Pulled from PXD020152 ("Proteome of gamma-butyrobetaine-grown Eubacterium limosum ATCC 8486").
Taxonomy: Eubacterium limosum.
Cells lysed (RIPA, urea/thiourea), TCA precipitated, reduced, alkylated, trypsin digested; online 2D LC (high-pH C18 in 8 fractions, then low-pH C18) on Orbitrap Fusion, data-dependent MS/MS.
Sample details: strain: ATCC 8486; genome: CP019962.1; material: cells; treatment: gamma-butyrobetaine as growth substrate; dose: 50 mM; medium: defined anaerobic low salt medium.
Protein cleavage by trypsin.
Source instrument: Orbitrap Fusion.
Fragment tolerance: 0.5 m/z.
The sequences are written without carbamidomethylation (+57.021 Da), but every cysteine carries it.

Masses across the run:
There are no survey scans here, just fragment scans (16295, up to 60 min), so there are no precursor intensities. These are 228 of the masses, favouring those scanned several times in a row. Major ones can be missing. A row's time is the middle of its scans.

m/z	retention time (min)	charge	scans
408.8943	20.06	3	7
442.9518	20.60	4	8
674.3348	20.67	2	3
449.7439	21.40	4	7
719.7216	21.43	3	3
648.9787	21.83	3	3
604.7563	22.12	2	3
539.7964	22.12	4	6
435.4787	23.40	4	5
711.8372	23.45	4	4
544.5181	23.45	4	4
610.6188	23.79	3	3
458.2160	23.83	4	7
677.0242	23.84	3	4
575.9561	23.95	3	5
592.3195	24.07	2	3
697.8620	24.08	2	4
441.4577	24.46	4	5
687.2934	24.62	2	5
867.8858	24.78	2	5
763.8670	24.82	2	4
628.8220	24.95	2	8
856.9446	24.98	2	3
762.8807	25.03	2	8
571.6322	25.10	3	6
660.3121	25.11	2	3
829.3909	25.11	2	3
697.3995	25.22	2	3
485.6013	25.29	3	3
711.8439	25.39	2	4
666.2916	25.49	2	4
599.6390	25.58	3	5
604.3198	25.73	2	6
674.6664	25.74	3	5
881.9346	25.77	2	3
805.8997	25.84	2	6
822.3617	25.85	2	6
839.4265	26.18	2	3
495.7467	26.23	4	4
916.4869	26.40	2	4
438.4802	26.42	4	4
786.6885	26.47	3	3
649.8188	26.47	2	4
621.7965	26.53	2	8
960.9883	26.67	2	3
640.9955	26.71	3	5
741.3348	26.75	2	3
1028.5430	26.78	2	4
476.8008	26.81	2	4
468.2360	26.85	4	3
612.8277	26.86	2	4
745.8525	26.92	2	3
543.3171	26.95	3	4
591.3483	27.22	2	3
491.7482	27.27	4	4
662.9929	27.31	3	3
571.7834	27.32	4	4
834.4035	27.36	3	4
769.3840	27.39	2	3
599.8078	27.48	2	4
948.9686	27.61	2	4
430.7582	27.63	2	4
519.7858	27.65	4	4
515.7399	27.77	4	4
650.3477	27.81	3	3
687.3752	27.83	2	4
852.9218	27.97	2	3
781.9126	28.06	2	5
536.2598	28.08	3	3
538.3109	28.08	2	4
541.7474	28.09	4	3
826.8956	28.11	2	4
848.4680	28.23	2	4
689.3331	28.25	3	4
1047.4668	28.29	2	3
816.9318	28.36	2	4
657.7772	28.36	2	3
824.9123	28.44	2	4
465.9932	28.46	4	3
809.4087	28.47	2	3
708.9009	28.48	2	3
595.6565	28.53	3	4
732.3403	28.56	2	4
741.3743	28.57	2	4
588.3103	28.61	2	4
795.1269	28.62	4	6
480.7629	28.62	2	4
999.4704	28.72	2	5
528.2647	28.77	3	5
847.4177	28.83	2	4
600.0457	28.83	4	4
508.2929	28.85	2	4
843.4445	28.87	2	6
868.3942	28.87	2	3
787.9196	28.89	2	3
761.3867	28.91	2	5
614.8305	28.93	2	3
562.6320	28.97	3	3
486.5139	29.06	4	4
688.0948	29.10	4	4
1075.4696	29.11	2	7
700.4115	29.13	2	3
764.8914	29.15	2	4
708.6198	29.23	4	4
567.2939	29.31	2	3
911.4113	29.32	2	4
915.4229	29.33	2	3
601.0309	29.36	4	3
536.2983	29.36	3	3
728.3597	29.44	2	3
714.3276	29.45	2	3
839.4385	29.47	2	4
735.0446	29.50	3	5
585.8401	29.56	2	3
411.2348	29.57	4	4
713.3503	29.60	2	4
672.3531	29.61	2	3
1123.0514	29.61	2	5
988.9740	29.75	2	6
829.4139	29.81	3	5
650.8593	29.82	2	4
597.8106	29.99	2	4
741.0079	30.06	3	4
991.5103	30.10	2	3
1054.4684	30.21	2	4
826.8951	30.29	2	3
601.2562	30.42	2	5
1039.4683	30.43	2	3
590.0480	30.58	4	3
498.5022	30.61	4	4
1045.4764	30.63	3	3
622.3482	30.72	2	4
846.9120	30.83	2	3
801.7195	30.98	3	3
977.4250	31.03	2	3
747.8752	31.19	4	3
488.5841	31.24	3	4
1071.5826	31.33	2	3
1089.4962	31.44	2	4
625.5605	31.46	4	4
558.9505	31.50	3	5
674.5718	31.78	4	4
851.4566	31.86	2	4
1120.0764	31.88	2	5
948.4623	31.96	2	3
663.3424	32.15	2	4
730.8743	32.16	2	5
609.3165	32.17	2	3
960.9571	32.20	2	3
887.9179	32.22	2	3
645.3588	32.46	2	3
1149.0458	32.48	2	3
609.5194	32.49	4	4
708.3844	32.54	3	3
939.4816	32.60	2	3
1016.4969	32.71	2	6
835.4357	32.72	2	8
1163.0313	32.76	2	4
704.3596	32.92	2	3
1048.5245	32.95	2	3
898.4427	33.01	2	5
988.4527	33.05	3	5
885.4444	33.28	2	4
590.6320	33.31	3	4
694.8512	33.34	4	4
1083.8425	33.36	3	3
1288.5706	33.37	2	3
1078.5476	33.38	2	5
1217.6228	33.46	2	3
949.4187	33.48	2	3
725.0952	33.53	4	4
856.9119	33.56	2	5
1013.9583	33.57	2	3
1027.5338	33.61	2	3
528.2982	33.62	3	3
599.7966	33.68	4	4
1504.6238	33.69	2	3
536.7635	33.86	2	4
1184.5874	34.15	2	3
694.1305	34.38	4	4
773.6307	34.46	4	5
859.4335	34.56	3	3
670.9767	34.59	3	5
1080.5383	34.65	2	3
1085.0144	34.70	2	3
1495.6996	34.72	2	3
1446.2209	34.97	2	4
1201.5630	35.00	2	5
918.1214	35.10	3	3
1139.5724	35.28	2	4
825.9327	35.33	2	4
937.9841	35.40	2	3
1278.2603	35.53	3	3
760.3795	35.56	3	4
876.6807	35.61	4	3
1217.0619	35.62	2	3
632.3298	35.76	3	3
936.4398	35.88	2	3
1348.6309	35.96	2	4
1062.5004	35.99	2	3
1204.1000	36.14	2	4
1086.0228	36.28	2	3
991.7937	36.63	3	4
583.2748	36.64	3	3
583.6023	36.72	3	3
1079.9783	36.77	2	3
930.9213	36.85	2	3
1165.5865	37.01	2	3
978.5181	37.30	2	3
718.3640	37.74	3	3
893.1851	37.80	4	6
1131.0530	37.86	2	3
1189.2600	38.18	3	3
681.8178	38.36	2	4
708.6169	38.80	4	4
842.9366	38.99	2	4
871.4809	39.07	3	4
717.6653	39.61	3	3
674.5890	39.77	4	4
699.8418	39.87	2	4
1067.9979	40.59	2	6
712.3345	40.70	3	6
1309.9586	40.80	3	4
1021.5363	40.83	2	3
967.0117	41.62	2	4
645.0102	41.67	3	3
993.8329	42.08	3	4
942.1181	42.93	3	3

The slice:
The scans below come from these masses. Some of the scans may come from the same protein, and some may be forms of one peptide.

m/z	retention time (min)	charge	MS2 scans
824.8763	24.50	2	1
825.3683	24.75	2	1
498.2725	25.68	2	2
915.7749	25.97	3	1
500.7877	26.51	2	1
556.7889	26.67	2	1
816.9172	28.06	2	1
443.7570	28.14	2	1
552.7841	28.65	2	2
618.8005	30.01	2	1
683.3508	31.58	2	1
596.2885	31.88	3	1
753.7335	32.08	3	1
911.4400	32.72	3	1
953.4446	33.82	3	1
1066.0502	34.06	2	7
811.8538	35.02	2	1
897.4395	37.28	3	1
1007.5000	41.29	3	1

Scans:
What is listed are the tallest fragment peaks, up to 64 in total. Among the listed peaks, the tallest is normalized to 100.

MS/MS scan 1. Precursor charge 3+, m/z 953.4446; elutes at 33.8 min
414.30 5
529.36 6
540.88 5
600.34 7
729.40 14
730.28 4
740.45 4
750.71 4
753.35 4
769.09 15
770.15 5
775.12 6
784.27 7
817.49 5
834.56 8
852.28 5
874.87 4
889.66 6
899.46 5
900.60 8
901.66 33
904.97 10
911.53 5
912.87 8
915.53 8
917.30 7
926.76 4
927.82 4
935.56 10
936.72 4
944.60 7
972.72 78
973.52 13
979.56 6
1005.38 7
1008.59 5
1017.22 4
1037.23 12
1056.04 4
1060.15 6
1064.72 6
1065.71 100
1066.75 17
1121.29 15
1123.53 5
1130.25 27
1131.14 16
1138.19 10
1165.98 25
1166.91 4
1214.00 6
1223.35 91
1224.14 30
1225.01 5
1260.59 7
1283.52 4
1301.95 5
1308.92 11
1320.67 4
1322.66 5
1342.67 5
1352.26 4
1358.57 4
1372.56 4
Shortlist:
#1 GVSGIDAEGEPFYGPEEDKM[Oxidation]LFDAIR	90%
Protein: Uncharacterized protein (B2M23_05600, A0AAC9W5D8)
Peak identities: 1065.71 y18++, 1223.35 y21++, 972.72 y16++, 901.66 y24+++, 1130.25 y19++, 1165.98 y20++, 1121.29 y19-H2O++, 769.09 y13++, 729.40 b8+, 1037.23 y17++, 600.34 b7+, 529.36 b6+, 414.30 b5+, 1322.66 b13+, 730.28 b8+ 13C

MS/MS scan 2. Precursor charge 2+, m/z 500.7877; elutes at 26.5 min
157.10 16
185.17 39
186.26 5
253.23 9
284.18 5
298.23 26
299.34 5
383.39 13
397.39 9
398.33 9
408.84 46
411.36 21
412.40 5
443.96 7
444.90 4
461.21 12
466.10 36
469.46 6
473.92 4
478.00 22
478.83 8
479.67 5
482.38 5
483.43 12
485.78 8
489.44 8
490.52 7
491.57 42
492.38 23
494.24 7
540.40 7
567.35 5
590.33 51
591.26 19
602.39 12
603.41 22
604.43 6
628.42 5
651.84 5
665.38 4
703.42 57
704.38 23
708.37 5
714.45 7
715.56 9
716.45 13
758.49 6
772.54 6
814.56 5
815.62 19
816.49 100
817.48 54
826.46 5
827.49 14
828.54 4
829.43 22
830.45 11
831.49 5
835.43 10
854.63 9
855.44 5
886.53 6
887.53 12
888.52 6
Shortlist:
#1 LALLENAEK	99%
Protein: histidine kinase (B2M23_06115, A0A0U3FTR4)
Peak identities: 816.49 y7+, 703.42 y6+, 817.48 y7+ 13C, 590.33 y5+, 408.84 y7++, 491.57 precursor-H2O++, 185.17 b2+, 298.23 b3+, 704.38 y6+ 13C, 411.36 b4+, 591.26 y5+ 13C, 157.10 a2+, 383.39 a4+, 887.53 y8+, 461.21 y4+, 854.63 b8+, 540.40 b5+, 888.52 y8+ 13C, 708.37 b7-NH3+, 855.44 b8+ 13C, 412.40 b4+ 13C, 826.46 a8+

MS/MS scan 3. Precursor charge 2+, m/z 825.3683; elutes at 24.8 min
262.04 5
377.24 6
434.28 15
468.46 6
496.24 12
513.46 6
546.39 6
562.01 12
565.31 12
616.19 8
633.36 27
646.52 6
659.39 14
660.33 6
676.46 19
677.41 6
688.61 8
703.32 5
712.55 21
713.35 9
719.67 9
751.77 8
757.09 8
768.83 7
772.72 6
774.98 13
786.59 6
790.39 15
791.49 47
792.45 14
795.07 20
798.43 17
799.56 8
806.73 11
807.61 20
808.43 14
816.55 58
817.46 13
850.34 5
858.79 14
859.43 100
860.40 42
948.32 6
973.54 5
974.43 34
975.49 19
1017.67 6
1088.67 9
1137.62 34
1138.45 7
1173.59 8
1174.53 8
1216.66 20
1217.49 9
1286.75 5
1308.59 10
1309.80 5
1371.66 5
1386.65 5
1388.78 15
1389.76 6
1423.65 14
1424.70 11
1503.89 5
Shortlist:
#1 ILDGNYDPEAQGN[Deamidated]DK	98%
Protein: histidine kinase (B2M23_06115, A0A0U3FTR4)
Peak identities: 859.43 y8+, 816.55 precursor-H2O++, 791.49 b7+, 860.40 y8+ 13C, 974.43 y9+, 1137.62 y10+, 633.36 y6+, 712.55 y13++, 1216.66 b11+, 975.49 y9+ 13C, 676.46 b6+, 434.28 y4+, 1388.78 b13+, 1423.65 y13+, 659.39 b6-NH3+, 792.45 b7+ 13C, 496.24 b5-NH3+, 1424.70 y13+ 13C, 1308.59 y12+, 1217.49 b11+ 13C, 1088.67 b10+, 768.83 y14++, 1138.45 y10+ 13C, 677.41 b6+ 13C, 660.33 b6-NH3+ 13C, 513.46 b5+, 377.24 y3+, 1389.76 b13+ 13C, 1017.67 b9+, 1503.89 b14+, 1371.66 b13-NH3+

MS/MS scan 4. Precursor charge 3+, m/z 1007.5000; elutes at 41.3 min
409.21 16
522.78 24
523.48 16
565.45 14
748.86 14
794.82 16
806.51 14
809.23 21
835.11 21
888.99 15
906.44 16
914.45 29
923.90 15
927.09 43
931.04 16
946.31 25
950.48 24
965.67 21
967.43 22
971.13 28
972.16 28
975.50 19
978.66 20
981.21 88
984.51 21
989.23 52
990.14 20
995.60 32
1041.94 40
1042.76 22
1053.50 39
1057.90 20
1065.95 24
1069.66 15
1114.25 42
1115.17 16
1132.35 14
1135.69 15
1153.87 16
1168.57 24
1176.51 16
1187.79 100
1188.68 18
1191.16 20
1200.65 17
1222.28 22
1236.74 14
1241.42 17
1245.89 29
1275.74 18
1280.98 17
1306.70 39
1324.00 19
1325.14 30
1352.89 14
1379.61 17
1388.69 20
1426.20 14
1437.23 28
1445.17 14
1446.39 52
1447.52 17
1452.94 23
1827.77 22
Shortlist:
#1 KDESADFLFDALSEEEKETLTVLFDK isolated at M+1	99%
Protein: HTH marR-type domain-containing protein (B2M23_09285, A0AAC9QU13)
Peak identities: 1187.79 y20++, 1446.39 y25++, 1114.25 y19++, 1053.50 b9+, 1437.23 b25++ or y25-H2O++, 1065.95 y9+, 1168.57 b10+, 1388.69 y24++, 1057.90 y18++, 1280.98 y22++, 409.21 y3+, 906.44 b8+, 1352.89 b12+

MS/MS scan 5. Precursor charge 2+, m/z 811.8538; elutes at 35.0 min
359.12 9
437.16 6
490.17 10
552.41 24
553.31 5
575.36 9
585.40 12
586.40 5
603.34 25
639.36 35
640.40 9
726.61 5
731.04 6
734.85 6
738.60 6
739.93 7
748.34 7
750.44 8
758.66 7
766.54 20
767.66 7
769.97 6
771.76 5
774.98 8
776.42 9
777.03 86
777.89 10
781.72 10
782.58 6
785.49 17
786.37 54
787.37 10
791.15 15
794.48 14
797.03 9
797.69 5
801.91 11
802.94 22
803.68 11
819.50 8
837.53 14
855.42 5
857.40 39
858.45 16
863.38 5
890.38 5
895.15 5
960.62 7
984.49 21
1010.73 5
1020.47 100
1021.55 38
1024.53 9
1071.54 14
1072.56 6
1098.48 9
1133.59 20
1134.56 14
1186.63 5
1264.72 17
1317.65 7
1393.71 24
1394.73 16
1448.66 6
Shortlist:
#1 TQEMIYAFSDMMR	99%
Protein: histidine kinase (B2M23_06115, A0A0U3FTR4)
Peak identities: 1020.47 y8+, 786.37 y6+, 857.40 y7+, 1021.55 y8+ 13C, 639.36 y5+, 603.34 b5+, 552.41 y4+, 1393.71 y11+, 802.94 precursor-H2O++, 984.49 b8+, 766.54 b6+, 1133.59 y9+, 1264.72 y10+, 1394.73 y11+ 13C, 858.45 y7+ 13C, 837.53 b7+, 1134.56 y9+ 13C, 1071.54 b9+, 585.40 b5-H2O+, 490.17 b4+, 787.37 y6+ 13C, 359.12 b3+, 640.40 y5+ 13C, 575.36 a5+, 819.50 b7-H2O+, 748.34 b6-H2O+, 767.66 b6+ 13C, 1317.65 b11+, 1072.56 b9+ 13C, 1448.66 b12+, 437.16 y3+, 553.31 y4+ 13C, 1186.63 b10+

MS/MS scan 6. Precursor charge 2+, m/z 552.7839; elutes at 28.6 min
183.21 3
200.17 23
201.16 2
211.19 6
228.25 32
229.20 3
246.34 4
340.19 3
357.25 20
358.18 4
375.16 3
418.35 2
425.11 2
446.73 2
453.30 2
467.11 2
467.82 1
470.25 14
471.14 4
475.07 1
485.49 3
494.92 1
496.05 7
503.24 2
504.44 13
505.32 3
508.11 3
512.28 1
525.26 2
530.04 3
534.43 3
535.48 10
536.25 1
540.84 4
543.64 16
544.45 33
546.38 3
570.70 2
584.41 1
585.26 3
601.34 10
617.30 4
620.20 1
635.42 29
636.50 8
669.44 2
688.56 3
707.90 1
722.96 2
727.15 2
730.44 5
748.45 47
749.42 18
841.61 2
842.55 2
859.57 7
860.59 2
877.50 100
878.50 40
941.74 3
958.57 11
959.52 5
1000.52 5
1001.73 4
Shortlist:
#1 NLELMEEVK	99%
Protein: histidine kinase (B2M23_06115, A0A0U3FTR4)
Peak identities: 877.50 y7+, 748.45 y6+, 878.50 y7+ 13C, 228.25 b2+, 635.42 y5+, 200.17 a2+, 357.25 b3+, 749.42 y6+ 13C, 543.64 precursor-H2O++, 470.25 b4+, 504.44 y4+, 958.57 b8+, 601.34 b5+, 636.50 y5+ 13C, 496.05 y8++, 211.19 b2-NH3+, 959.52 b8+ 13C, 358.18 b3+ 13C, 246.34 y2+, 617.30 y5-H2O+, 471.14 b4+ 13C, 340.19 b3-NH3+, 505.32 y4+ 13C, 453.30 b4-NH3+, 842.55 b7-NH3+

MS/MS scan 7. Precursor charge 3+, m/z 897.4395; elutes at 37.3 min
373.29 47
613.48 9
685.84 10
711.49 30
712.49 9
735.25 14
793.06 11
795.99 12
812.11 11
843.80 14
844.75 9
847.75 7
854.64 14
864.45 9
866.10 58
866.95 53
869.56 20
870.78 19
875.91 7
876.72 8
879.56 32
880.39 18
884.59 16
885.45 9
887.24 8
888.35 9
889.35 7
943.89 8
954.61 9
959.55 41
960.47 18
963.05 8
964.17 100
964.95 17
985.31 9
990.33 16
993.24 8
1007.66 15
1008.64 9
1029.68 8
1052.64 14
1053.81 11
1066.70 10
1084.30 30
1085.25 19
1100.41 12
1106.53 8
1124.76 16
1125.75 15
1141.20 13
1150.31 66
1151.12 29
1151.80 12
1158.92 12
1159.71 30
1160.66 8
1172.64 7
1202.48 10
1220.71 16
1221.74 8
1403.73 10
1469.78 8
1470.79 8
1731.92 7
Shortlist:
#1 MGVPQVVSVGAVDMVNFGPMDSVPEK isolated at M+1	90%
Protein: Uncharacterized protein (B2M23_05600, A0AAC9W5D8)
Peak identities: 1150.31 b23-H2O++, 866.10 b17++, 373.29 y3+, 959.55 y9+, 879.56 b9-H2O+, 711.49 b7+, 869.56 a9+, 880.39 b9-H2O+ 13C, 960.47 y9+ 13C, 1220.71 y11+, 884.59 y8-H2O+, 1124.76 b12+, 990.33 y19++, 1007.66 b11-H2O+, 685.84 b14++, 712.49 b7+ 13C, 954.61 b10+, 1106.53 y10+, 1469.78 b15+, 1470.79 b15+ 13C

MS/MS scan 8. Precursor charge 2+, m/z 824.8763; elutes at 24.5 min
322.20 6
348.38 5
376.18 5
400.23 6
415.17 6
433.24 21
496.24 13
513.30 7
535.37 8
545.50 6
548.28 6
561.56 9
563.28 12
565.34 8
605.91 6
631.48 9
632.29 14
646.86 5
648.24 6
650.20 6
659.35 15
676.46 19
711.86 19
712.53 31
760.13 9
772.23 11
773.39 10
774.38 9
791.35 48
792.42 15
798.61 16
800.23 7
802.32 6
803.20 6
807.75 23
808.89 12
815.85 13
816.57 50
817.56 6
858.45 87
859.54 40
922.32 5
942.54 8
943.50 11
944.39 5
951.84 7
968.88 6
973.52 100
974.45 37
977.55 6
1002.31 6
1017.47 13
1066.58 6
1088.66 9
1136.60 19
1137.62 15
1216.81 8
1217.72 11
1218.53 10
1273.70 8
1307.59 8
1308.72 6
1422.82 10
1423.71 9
Relative to scan 3, the neutral mass is about 0.98 Da lighter. Shared peaks include scan 3's b5+, b6+, b7+, b9+ and b10+.
Shortlist:
#1 ILDGNYDPEAQGNDK	99%
Protein: histidine kinase (B2M23_06115, A0A0U3FTR4)
Peak identities: 973.52 y9+, 858.45 y8+, 791.35 b7+, 859.54 y8+ 13C, 974.45 y9+ 13C, 433.24 y4+, 1136.60 y10+, 711.86 y13++, 676.46 b6+, 1137.62 y10+ 13C, 792.42 b7+ 13C, 659.35 b6-NH3+, 632.29 y6+, 496.24 b5-NH3+, 815.85 precursor-H2O++, 1017.47 b9+, 1088.66 b10+, 1273.70 b12+, 1307.59 y12+, 513.30 b5+, 1308.72 y12+ 13C, 648.24 a6+, 415.17 y4-H2O+, 376.18 y3+

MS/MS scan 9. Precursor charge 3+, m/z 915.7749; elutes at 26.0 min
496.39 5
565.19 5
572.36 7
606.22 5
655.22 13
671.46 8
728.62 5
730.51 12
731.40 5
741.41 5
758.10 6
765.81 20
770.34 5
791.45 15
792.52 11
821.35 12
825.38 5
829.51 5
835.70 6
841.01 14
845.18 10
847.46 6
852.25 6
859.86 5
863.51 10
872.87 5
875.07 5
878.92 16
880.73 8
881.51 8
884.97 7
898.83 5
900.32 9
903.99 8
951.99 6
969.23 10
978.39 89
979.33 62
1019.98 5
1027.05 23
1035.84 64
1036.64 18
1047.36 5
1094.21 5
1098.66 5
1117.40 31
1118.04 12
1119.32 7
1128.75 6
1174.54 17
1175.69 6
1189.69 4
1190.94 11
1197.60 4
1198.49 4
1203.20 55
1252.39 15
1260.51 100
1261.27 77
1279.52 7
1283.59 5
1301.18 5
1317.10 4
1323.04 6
Shortlist:
#1 ILDGNYDPEAQGNDKNTGIGINNANK	99%
Protein: histidine kinase (B2M23_06115, A0A0U3FTR4)
Peak identities: 1260.51 y24++, 978.39 y19++, 1035.84 y20++, 1117.40 y21++, 765.81 y15++, 1174.54 y22++, 791.45 b7+, 730.51 y7+, 969.23 y19-H2O++, 900.32 y9+, 951.99 b18++, 731.40 y7+ 13C, 1098.66 y11-NH3+, 496.39 b5-NH3+, 829.51 y16++

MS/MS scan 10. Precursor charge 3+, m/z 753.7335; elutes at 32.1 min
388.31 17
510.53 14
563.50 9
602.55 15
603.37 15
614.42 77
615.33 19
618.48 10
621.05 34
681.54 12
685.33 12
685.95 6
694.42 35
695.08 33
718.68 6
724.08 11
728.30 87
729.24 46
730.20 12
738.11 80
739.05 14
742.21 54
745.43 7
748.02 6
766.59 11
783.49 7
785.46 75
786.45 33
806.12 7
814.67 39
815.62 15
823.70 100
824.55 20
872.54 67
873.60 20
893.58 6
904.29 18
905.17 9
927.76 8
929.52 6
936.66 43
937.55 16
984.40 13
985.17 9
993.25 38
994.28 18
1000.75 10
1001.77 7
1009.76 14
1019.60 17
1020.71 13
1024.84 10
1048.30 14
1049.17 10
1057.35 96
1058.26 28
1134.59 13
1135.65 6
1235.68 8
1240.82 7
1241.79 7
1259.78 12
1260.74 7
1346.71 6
Shortlist:
#1 KLPLGSVSELTDFSGNPELQK	99%
Protein: histidine kinase (B2M23_06115, A0A0U3FTR4)
Peak identities: 823.70 b16++, 1057.35 b20++, 728.30 y6+, 738.11 b14++, 614.42 y5+, 785.46 y7+, 872.54 y8+, 729.24 y6+ 13C, 936.66 b18++, 814.67 b16-H2O++, 993.25 b19++, 694.42 b13++, 621.05 b12++, 786.45 y7+ 13C, 873.60 y8+ 13C, 615.33 y5+ 13C, 904.29 y17++, 388.31 y3+, 1019.60 y9+, 1009.76 y19++, 510.53 y9++, 1048.30 b20-H2O++, 1134.59 y10+, 1020.71 y9+ 13C, 766.59 b15++, 1000.75 y19-H2O++, 618.48 y11++, 563.50 b11++, 1235.68 y11+, 927.76 b18-H2O++, 1240.82 b12+, 1241.79 b12+ 13C, 893.58 b9-H2O+, 748.02 precursor-H2O+++, 1135.65 y10+ 13C

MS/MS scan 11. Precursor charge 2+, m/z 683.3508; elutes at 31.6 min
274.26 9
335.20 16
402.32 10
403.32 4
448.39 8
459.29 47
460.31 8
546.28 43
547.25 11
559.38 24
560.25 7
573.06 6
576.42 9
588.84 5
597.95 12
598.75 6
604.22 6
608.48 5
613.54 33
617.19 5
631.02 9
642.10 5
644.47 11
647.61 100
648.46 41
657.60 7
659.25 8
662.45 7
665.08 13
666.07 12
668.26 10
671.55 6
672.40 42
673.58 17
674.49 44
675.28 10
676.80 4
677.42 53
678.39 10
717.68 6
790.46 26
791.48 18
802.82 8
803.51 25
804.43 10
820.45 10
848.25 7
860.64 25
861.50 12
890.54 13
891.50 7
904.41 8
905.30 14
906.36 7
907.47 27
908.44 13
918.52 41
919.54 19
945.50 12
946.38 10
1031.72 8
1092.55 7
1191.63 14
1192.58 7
Shortlist:
#1 GNYLGAIMSGQVR	99%
Protein: histidine kinase (B2M23_06115, A0A0U3FTR4)
Peak identities: 677.42 y6+, 459.29 y4+, 674.49 precursor-H2O++, 546.28 y5+, 672.40 b7-NH3+, 918.52 y9+, 907.47 b9+, 790.46 y7+, 803.51 b8-NH3+, 559.38 b6-NH3+, 919.54 y9+ 13C, 673.58 b7-NH3+ 13C, 335.20 b3+, 1191.63 b12+, 908.44 b9+ 13C, 597.95 y11++, 861.50 y8+, 547.25 y5+ 13C, 678.39 y6+ 13C, 804.43 b8-NH3+ 13C, 820.45 b8+, 402.32 y3+, 274.26 y2+, 576.42 b6+, 460.31 y4+ 13C, 448.39 b4+, 1031.72 y10+, 560.25 b6-NH3+ 13C, 1092.55 b11+, 1192.58 b12+ 13C, 588.84 y11-H2O++

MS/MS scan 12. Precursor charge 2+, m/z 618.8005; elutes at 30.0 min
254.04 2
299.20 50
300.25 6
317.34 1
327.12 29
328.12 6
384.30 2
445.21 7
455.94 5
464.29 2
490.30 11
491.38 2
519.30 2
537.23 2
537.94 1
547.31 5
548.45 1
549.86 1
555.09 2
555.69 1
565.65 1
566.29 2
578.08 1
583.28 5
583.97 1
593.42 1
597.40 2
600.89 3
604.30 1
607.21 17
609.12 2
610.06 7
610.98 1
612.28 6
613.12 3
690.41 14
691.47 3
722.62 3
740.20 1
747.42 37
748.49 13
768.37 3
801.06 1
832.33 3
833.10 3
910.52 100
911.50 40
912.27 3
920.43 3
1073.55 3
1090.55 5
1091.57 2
Shortlist:
#1 YYYGPEFGIK	99%
Protein: histidine kinase (B2M23_06115, A0A0U3FTR4)
Peak identities: 910.52 y8+, 299.20 a2+, 911.50 y8+ 13C, 747.42 y7+, 327.12 b2+, 690.41 y6+, 748.49 y7+ 13C, 490.30 b3+, 610.06 precursor-H2O++, 455.94 y8++, 547.31 b4+, 1090.55 b9+, 920.43 b7+, 1073.55 y9+, 691.47 y6+ 13C, 537.23 y9++, 1091.57 b9+ 13C, 491.38 b3+ 13C, 464.29 y4+, 548.45 b4+ 13C

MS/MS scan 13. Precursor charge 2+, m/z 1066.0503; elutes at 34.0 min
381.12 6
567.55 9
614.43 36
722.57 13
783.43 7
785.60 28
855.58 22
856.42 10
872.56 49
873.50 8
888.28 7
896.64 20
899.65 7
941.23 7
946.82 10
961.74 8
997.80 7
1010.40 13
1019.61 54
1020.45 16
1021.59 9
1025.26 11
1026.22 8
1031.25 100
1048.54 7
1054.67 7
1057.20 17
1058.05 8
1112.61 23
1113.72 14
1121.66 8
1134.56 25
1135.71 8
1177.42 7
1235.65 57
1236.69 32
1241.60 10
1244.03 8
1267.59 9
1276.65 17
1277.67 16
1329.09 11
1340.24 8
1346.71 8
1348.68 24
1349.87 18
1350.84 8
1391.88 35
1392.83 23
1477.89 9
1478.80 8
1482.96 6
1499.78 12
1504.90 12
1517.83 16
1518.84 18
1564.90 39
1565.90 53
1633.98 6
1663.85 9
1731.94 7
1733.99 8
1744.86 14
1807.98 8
Against scan 10, this peptide measures about 128.09 Da lighter. The peaks in common include that scan's y5+, y7+, y8+, y9+, y10+ and y11+. Moved by the same mass: scan 10's b12+ to 1112.61 (b11+ here).
Shortlist:
#1 LPLGSVSELTDFSGNPELQK	99%
Protein: histidine kinase (B2M23_06115, A0A0U3FTR4)
Peak identities: 1235.65 y11+, 1019.61 y9+, 872.56 y8+, 1564.90 y14+, 614.43 y5+, 1236.69 y11+ 13C, 785.60 y7+, 1134.56 y10+, 1348.68 y12+, 1112.61 b11+, 855.58 y8-NH3+, 896.64 b9+, 1518.84 b15+ 13C, 1349.87 y12+ 13C, 1057.20 precursor-H2O++, 1020.45 y9+ 13C, 1517.83 b15+, 1113.72 b11+ 13C, 1499.78 b15-H2O+, 856.42 y8-NH3+ 13C, 567.55 b6+, 1477.89 y13+, 1663.85 y15+, 873.50 y8+ 13C, 1478.80 y13+ 13C, 1346.71 b13+, 1135.71 y10+ 13C, 1807.98 y17+, 1733.99 y16-NH3+, 783.43 b8+, 997.80 b10+

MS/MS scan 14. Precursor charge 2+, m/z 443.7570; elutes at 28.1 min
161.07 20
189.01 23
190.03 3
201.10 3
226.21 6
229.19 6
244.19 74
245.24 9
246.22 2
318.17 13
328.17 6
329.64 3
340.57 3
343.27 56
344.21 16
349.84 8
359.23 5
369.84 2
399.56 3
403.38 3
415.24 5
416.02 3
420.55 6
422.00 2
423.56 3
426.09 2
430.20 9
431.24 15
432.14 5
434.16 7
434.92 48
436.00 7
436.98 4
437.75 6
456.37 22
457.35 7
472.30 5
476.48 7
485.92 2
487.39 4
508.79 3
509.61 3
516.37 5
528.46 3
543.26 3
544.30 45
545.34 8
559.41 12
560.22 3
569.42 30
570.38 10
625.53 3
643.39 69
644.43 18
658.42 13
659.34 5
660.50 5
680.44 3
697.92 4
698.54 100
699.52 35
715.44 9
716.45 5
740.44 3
Shortlist:
#1 GMEILVPK	99%
Protein: Uncharacterized protein (B2M23_05600, A0AAC9W5D8)
Peak identities: 698.54 y6+, 244.19 y2+, 643.39 b6+, 343.27 y3+, 434.92 precursor-H2O++, 544.30 b5+, 699.52 y6+ 13C, 569.42 y5+, 189.01 b2+, 456.37 y4+, 161.07 a2+, 644.43 b6+ 13C, 431.24 b4+, 318.17 b3+, 570.38 y5+ 13C, 545.34 b5+ 13C, 349.84 y6++, 457.35 y4+ 13C, 226.21 y2-H2O+, 432.14 b4+ 13C, 740.44 b7+, 680.44 y6-H2O+

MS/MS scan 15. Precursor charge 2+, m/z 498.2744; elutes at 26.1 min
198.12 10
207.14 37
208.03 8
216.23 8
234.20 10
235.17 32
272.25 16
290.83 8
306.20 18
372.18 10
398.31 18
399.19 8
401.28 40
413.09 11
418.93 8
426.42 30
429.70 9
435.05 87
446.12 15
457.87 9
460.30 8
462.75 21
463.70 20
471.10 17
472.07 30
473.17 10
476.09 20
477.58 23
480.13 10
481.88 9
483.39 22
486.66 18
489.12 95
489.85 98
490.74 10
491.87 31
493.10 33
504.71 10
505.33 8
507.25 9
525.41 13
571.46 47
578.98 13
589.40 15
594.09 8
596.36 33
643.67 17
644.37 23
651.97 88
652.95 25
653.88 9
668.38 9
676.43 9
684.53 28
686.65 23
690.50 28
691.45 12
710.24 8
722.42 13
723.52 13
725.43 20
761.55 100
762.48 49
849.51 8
Shortlist:
#1 AYATEILSK	99%
Protein: Uncharacterized protein (B2M23_05600, A0AAC9W5D8)
Peak identities: 761.55 y7+, 489.12 precursor-H2O++, 207.14 a2+, 235.17 b2+, 690.50 y6+, 306.20 b3+, 589.40 y5+, 691.45 y6+ 13C, 234.20 y2+, 849.51 b8+, 460.30 y4+, 216.23 y2-H2O+

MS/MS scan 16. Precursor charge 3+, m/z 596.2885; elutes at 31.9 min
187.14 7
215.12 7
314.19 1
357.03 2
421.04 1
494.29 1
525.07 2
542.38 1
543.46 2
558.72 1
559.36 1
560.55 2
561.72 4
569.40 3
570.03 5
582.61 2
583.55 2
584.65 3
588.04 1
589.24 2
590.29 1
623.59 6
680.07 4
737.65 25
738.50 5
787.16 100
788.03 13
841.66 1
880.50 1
Shortlist:
#1 DVVDLEEFDLHVNDK	99%
Protein: Uncharacterized protein (B2M23_05600, A0AAC9W5D8)
Peak identities: 787.16 y13++, 737.65 y12++, 187.14 a2+, 215.12 b2+, 623.59 y10++, 680.07 y11++

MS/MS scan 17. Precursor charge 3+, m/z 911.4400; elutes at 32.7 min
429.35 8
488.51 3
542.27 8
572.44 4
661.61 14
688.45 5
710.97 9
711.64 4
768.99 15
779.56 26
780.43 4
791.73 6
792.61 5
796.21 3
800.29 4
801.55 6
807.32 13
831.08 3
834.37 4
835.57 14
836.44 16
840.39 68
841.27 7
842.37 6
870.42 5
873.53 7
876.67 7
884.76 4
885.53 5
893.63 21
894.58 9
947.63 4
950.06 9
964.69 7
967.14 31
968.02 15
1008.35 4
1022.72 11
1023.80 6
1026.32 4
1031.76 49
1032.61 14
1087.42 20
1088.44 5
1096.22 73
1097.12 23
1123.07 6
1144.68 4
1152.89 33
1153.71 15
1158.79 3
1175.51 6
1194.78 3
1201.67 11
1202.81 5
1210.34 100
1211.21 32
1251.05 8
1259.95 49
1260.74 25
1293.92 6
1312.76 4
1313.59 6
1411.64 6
Compared with scan 16, this peptide measures about 945.45 Da heavier. Moved by the same mass, divided by the ion's charge: that scan's y10++ to 1096.22 (y19++ here), y11++ to 1152.89 (y20++ here), y12++ to 1210.34 (y21++ here), y13++ to 1259.95 (y22++ here).
Shortlist:
#1 DVVDLEEFDLHVNDKEFAEAAAQK	99%
Protein: Uncharacterized protein (B2M23_05600, A0AAC9W5D8)
Peak identities: 1210.34 y21++, 1096.22 y19++, 840.39 y22+++, 1259.95 y22++, 1031.76 y18++, 1152.89 y20++, 967.14 y17++, 779.56 y14++, 893.63 y16++, 768.99 y20+++, 661.61 y12++, 835.57 y8+, 807.32 y21+++, 1022.72 y18-H2O++ or b17++, 710.97 y13++, 1251.05 y22-NH3++ or y22-H2O++, 429.35 b4+, 542.27 b5+, 1175.51 b10+, 1411.64 b12+, 1123.07 b19++, 688.45 y7+, 800.29 b7+, 1312.76 b11+, 1158.79 b20++

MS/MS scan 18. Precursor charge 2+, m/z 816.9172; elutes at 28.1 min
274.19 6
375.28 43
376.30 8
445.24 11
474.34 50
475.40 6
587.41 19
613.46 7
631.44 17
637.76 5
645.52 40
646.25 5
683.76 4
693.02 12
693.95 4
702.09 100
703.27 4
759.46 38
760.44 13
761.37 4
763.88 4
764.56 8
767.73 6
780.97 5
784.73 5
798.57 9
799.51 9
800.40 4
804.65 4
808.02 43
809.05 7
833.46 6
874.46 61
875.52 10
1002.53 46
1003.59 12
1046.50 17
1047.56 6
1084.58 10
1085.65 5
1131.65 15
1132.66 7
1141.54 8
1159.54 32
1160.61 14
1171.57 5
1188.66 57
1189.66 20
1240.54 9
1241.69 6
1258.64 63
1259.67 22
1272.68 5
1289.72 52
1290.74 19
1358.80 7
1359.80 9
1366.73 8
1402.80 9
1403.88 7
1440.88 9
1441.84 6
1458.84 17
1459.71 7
Shortlist:
#1 VMITGEQDGDIVTVR	99%
Protein: histidine kinase (B2M23_06115, A0A0U3FTR4)
Peak identities: 702.09 y13++, 1258.64 b12+, 874.46 y8+, 1188.66 y11+, 1289.72 y12+, 474.34 y4+, 1002.53 y9+, 808.02 precursor-H2O++, 375.28 y3+, 645.52 y12++, 759.46 y7+, 1159.54 b11+, 1259.67 b12+ 13C, 1189.66 y11+ 13C, 1290.74 y12+ 13C, 587.41 y5+, 1046.50 b10+, 1458.84 b14+, 631.44 b6+, 1131.65 y10+, 1160.61 b11+ 13C, 760.44 y7+ 13C, 1003.59 y9+ 13C, 693.02 y13-H2O++, 445.24 b4+, 875.52 y8+ 13C, 1402.80 y13+, 1440.88 b14-H2O+, 1240.54 b12-H2O+, 1359.80 b13+, 1141.54 b11-H2O+, 376.30 y3+ 13C, 613.46 b6-H2O+, 1459.71 b14+ 13C, 1403.88 y13+ 13C, 1132.66 y10+ 13C, 274.19 y2+, 475.40 y4+ 13C, 1047.56 b10+ 13C, 1171.57 y11-NH3+, 1272.68 y12-NH3+

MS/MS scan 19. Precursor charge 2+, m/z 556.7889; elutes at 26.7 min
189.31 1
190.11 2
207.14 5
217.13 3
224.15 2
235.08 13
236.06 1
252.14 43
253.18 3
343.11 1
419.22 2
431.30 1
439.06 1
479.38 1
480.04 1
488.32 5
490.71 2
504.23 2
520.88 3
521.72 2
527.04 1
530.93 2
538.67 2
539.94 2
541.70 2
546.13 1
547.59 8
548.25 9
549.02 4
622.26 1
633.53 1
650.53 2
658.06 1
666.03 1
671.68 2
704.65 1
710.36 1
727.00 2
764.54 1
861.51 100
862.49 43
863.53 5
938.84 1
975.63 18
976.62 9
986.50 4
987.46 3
Shortlist:
#1 HNPMITLMR	99%
Protein: Uncharacterized protein (B2M23_05600, A0AAC9W5D8)
Peak identities: 861.51 y7+, 252.14 b2+, 862.49 y7+ 13C, 975.63 y8+, 235.08 b2-NH3+, 976.62 y8+ 13C, 547.59 precursor-H2O++, 488.32 y8++, 224.15 a2+

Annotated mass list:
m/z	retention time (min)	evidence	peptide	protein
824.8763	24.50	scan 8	ILDGNYDPEAQGNDK	histidine kinase (A0A0U3FTR4)
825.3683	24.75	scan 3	ILDGNYDPEAQGN[Deamidated]DK	histidine kinase (A0A0U3FTR4)
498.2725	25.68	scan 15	AYATEILSK	Uncharacterized protein (A0AAC9W5D8)
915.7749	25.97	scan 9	ILDGNYDPEAQGNDKNTGIGINNANK	histidine kinase (A0A0U3FTR4)
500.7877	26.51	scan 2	LALLENAEK	histidine kinase (A0A0U3FTR4)
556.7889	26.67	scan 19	HNPMITLMR	Uncharacterized protein (A0AAC9W5D8)
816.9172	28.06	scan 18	VMITGEQDGDIVTVR	histidine kinase (A0A0U3FTR4)
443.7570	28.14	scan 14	GMEILVPK	Uncharacterized protein (A0AAC9W5D8)
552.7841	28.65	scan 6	NLELMEEVK	histidine kinase (A0A0U3FTR4)
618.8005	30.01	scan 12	YYYGPEFGIK	histidine kinase (A0A0U3FTR4)
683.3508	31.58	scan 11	GNYLGAIMSGQVR	histidine kinase (A0A0U3FTR4)
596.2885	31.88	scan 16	DVVDLEEFDLHVNDK	Uncharacterized protein (A0AAC9W5D8)
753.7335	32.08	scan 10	KLPLGSVSELTDFSGNPELQK	histidine kinase (A0A0U3FTR4)
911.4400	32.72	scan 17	DVVDLEEFDLHVNDKEFAEAAAQK	Uncharacterized protein (A0AAC9W5D8)
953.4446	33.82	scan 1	GVSGIDAEGEPFYGPEEDKM[Oxidation]LFDAIR	Uncharacterized protein (A0AAC9W5D8)
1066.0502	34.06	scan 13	LPLGSVSELTDFSGNPELQK	histidine kinase (A0A0U3FTR4)
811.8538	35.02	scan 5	TQEMIYAFSDMMR	histidine kinase (A0A0U3FTR4)
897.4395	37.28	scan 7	MGVPQVVSVGAVDMVNFGPMDSVPEK isolated at M+1	Uncharacterized protein (A0AAC9W5D8)
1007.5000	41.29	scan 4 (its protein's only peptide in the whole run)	KDESADFLFDALSEEEKETLTVLFDK isolated at M+1	HTH marR-type domain-containing protein (A0AAC9QU13) (rests on one peptide)

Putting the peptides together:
- Scans 1, 7, 14, 15, 16, 17 and 19: 7 peptides of Uncharacterized protein (B2M23_05600, A0AAC9W5D8). These scans cover residues 70-86, 267-292, 301-309, 341-366 and 372-395 of its 404 residues.
- Scans 2, 3, 5, 6, 8, 9, 10, 11, 12, 13 and 18: 10 peptides of histidine kinase (B2M23_06115, A0A0U3FTR4). These scans cover residues 101-113, 121-141, 185-193, 229-250, 326-340, 356-381 and 385-394 of its 421 residues.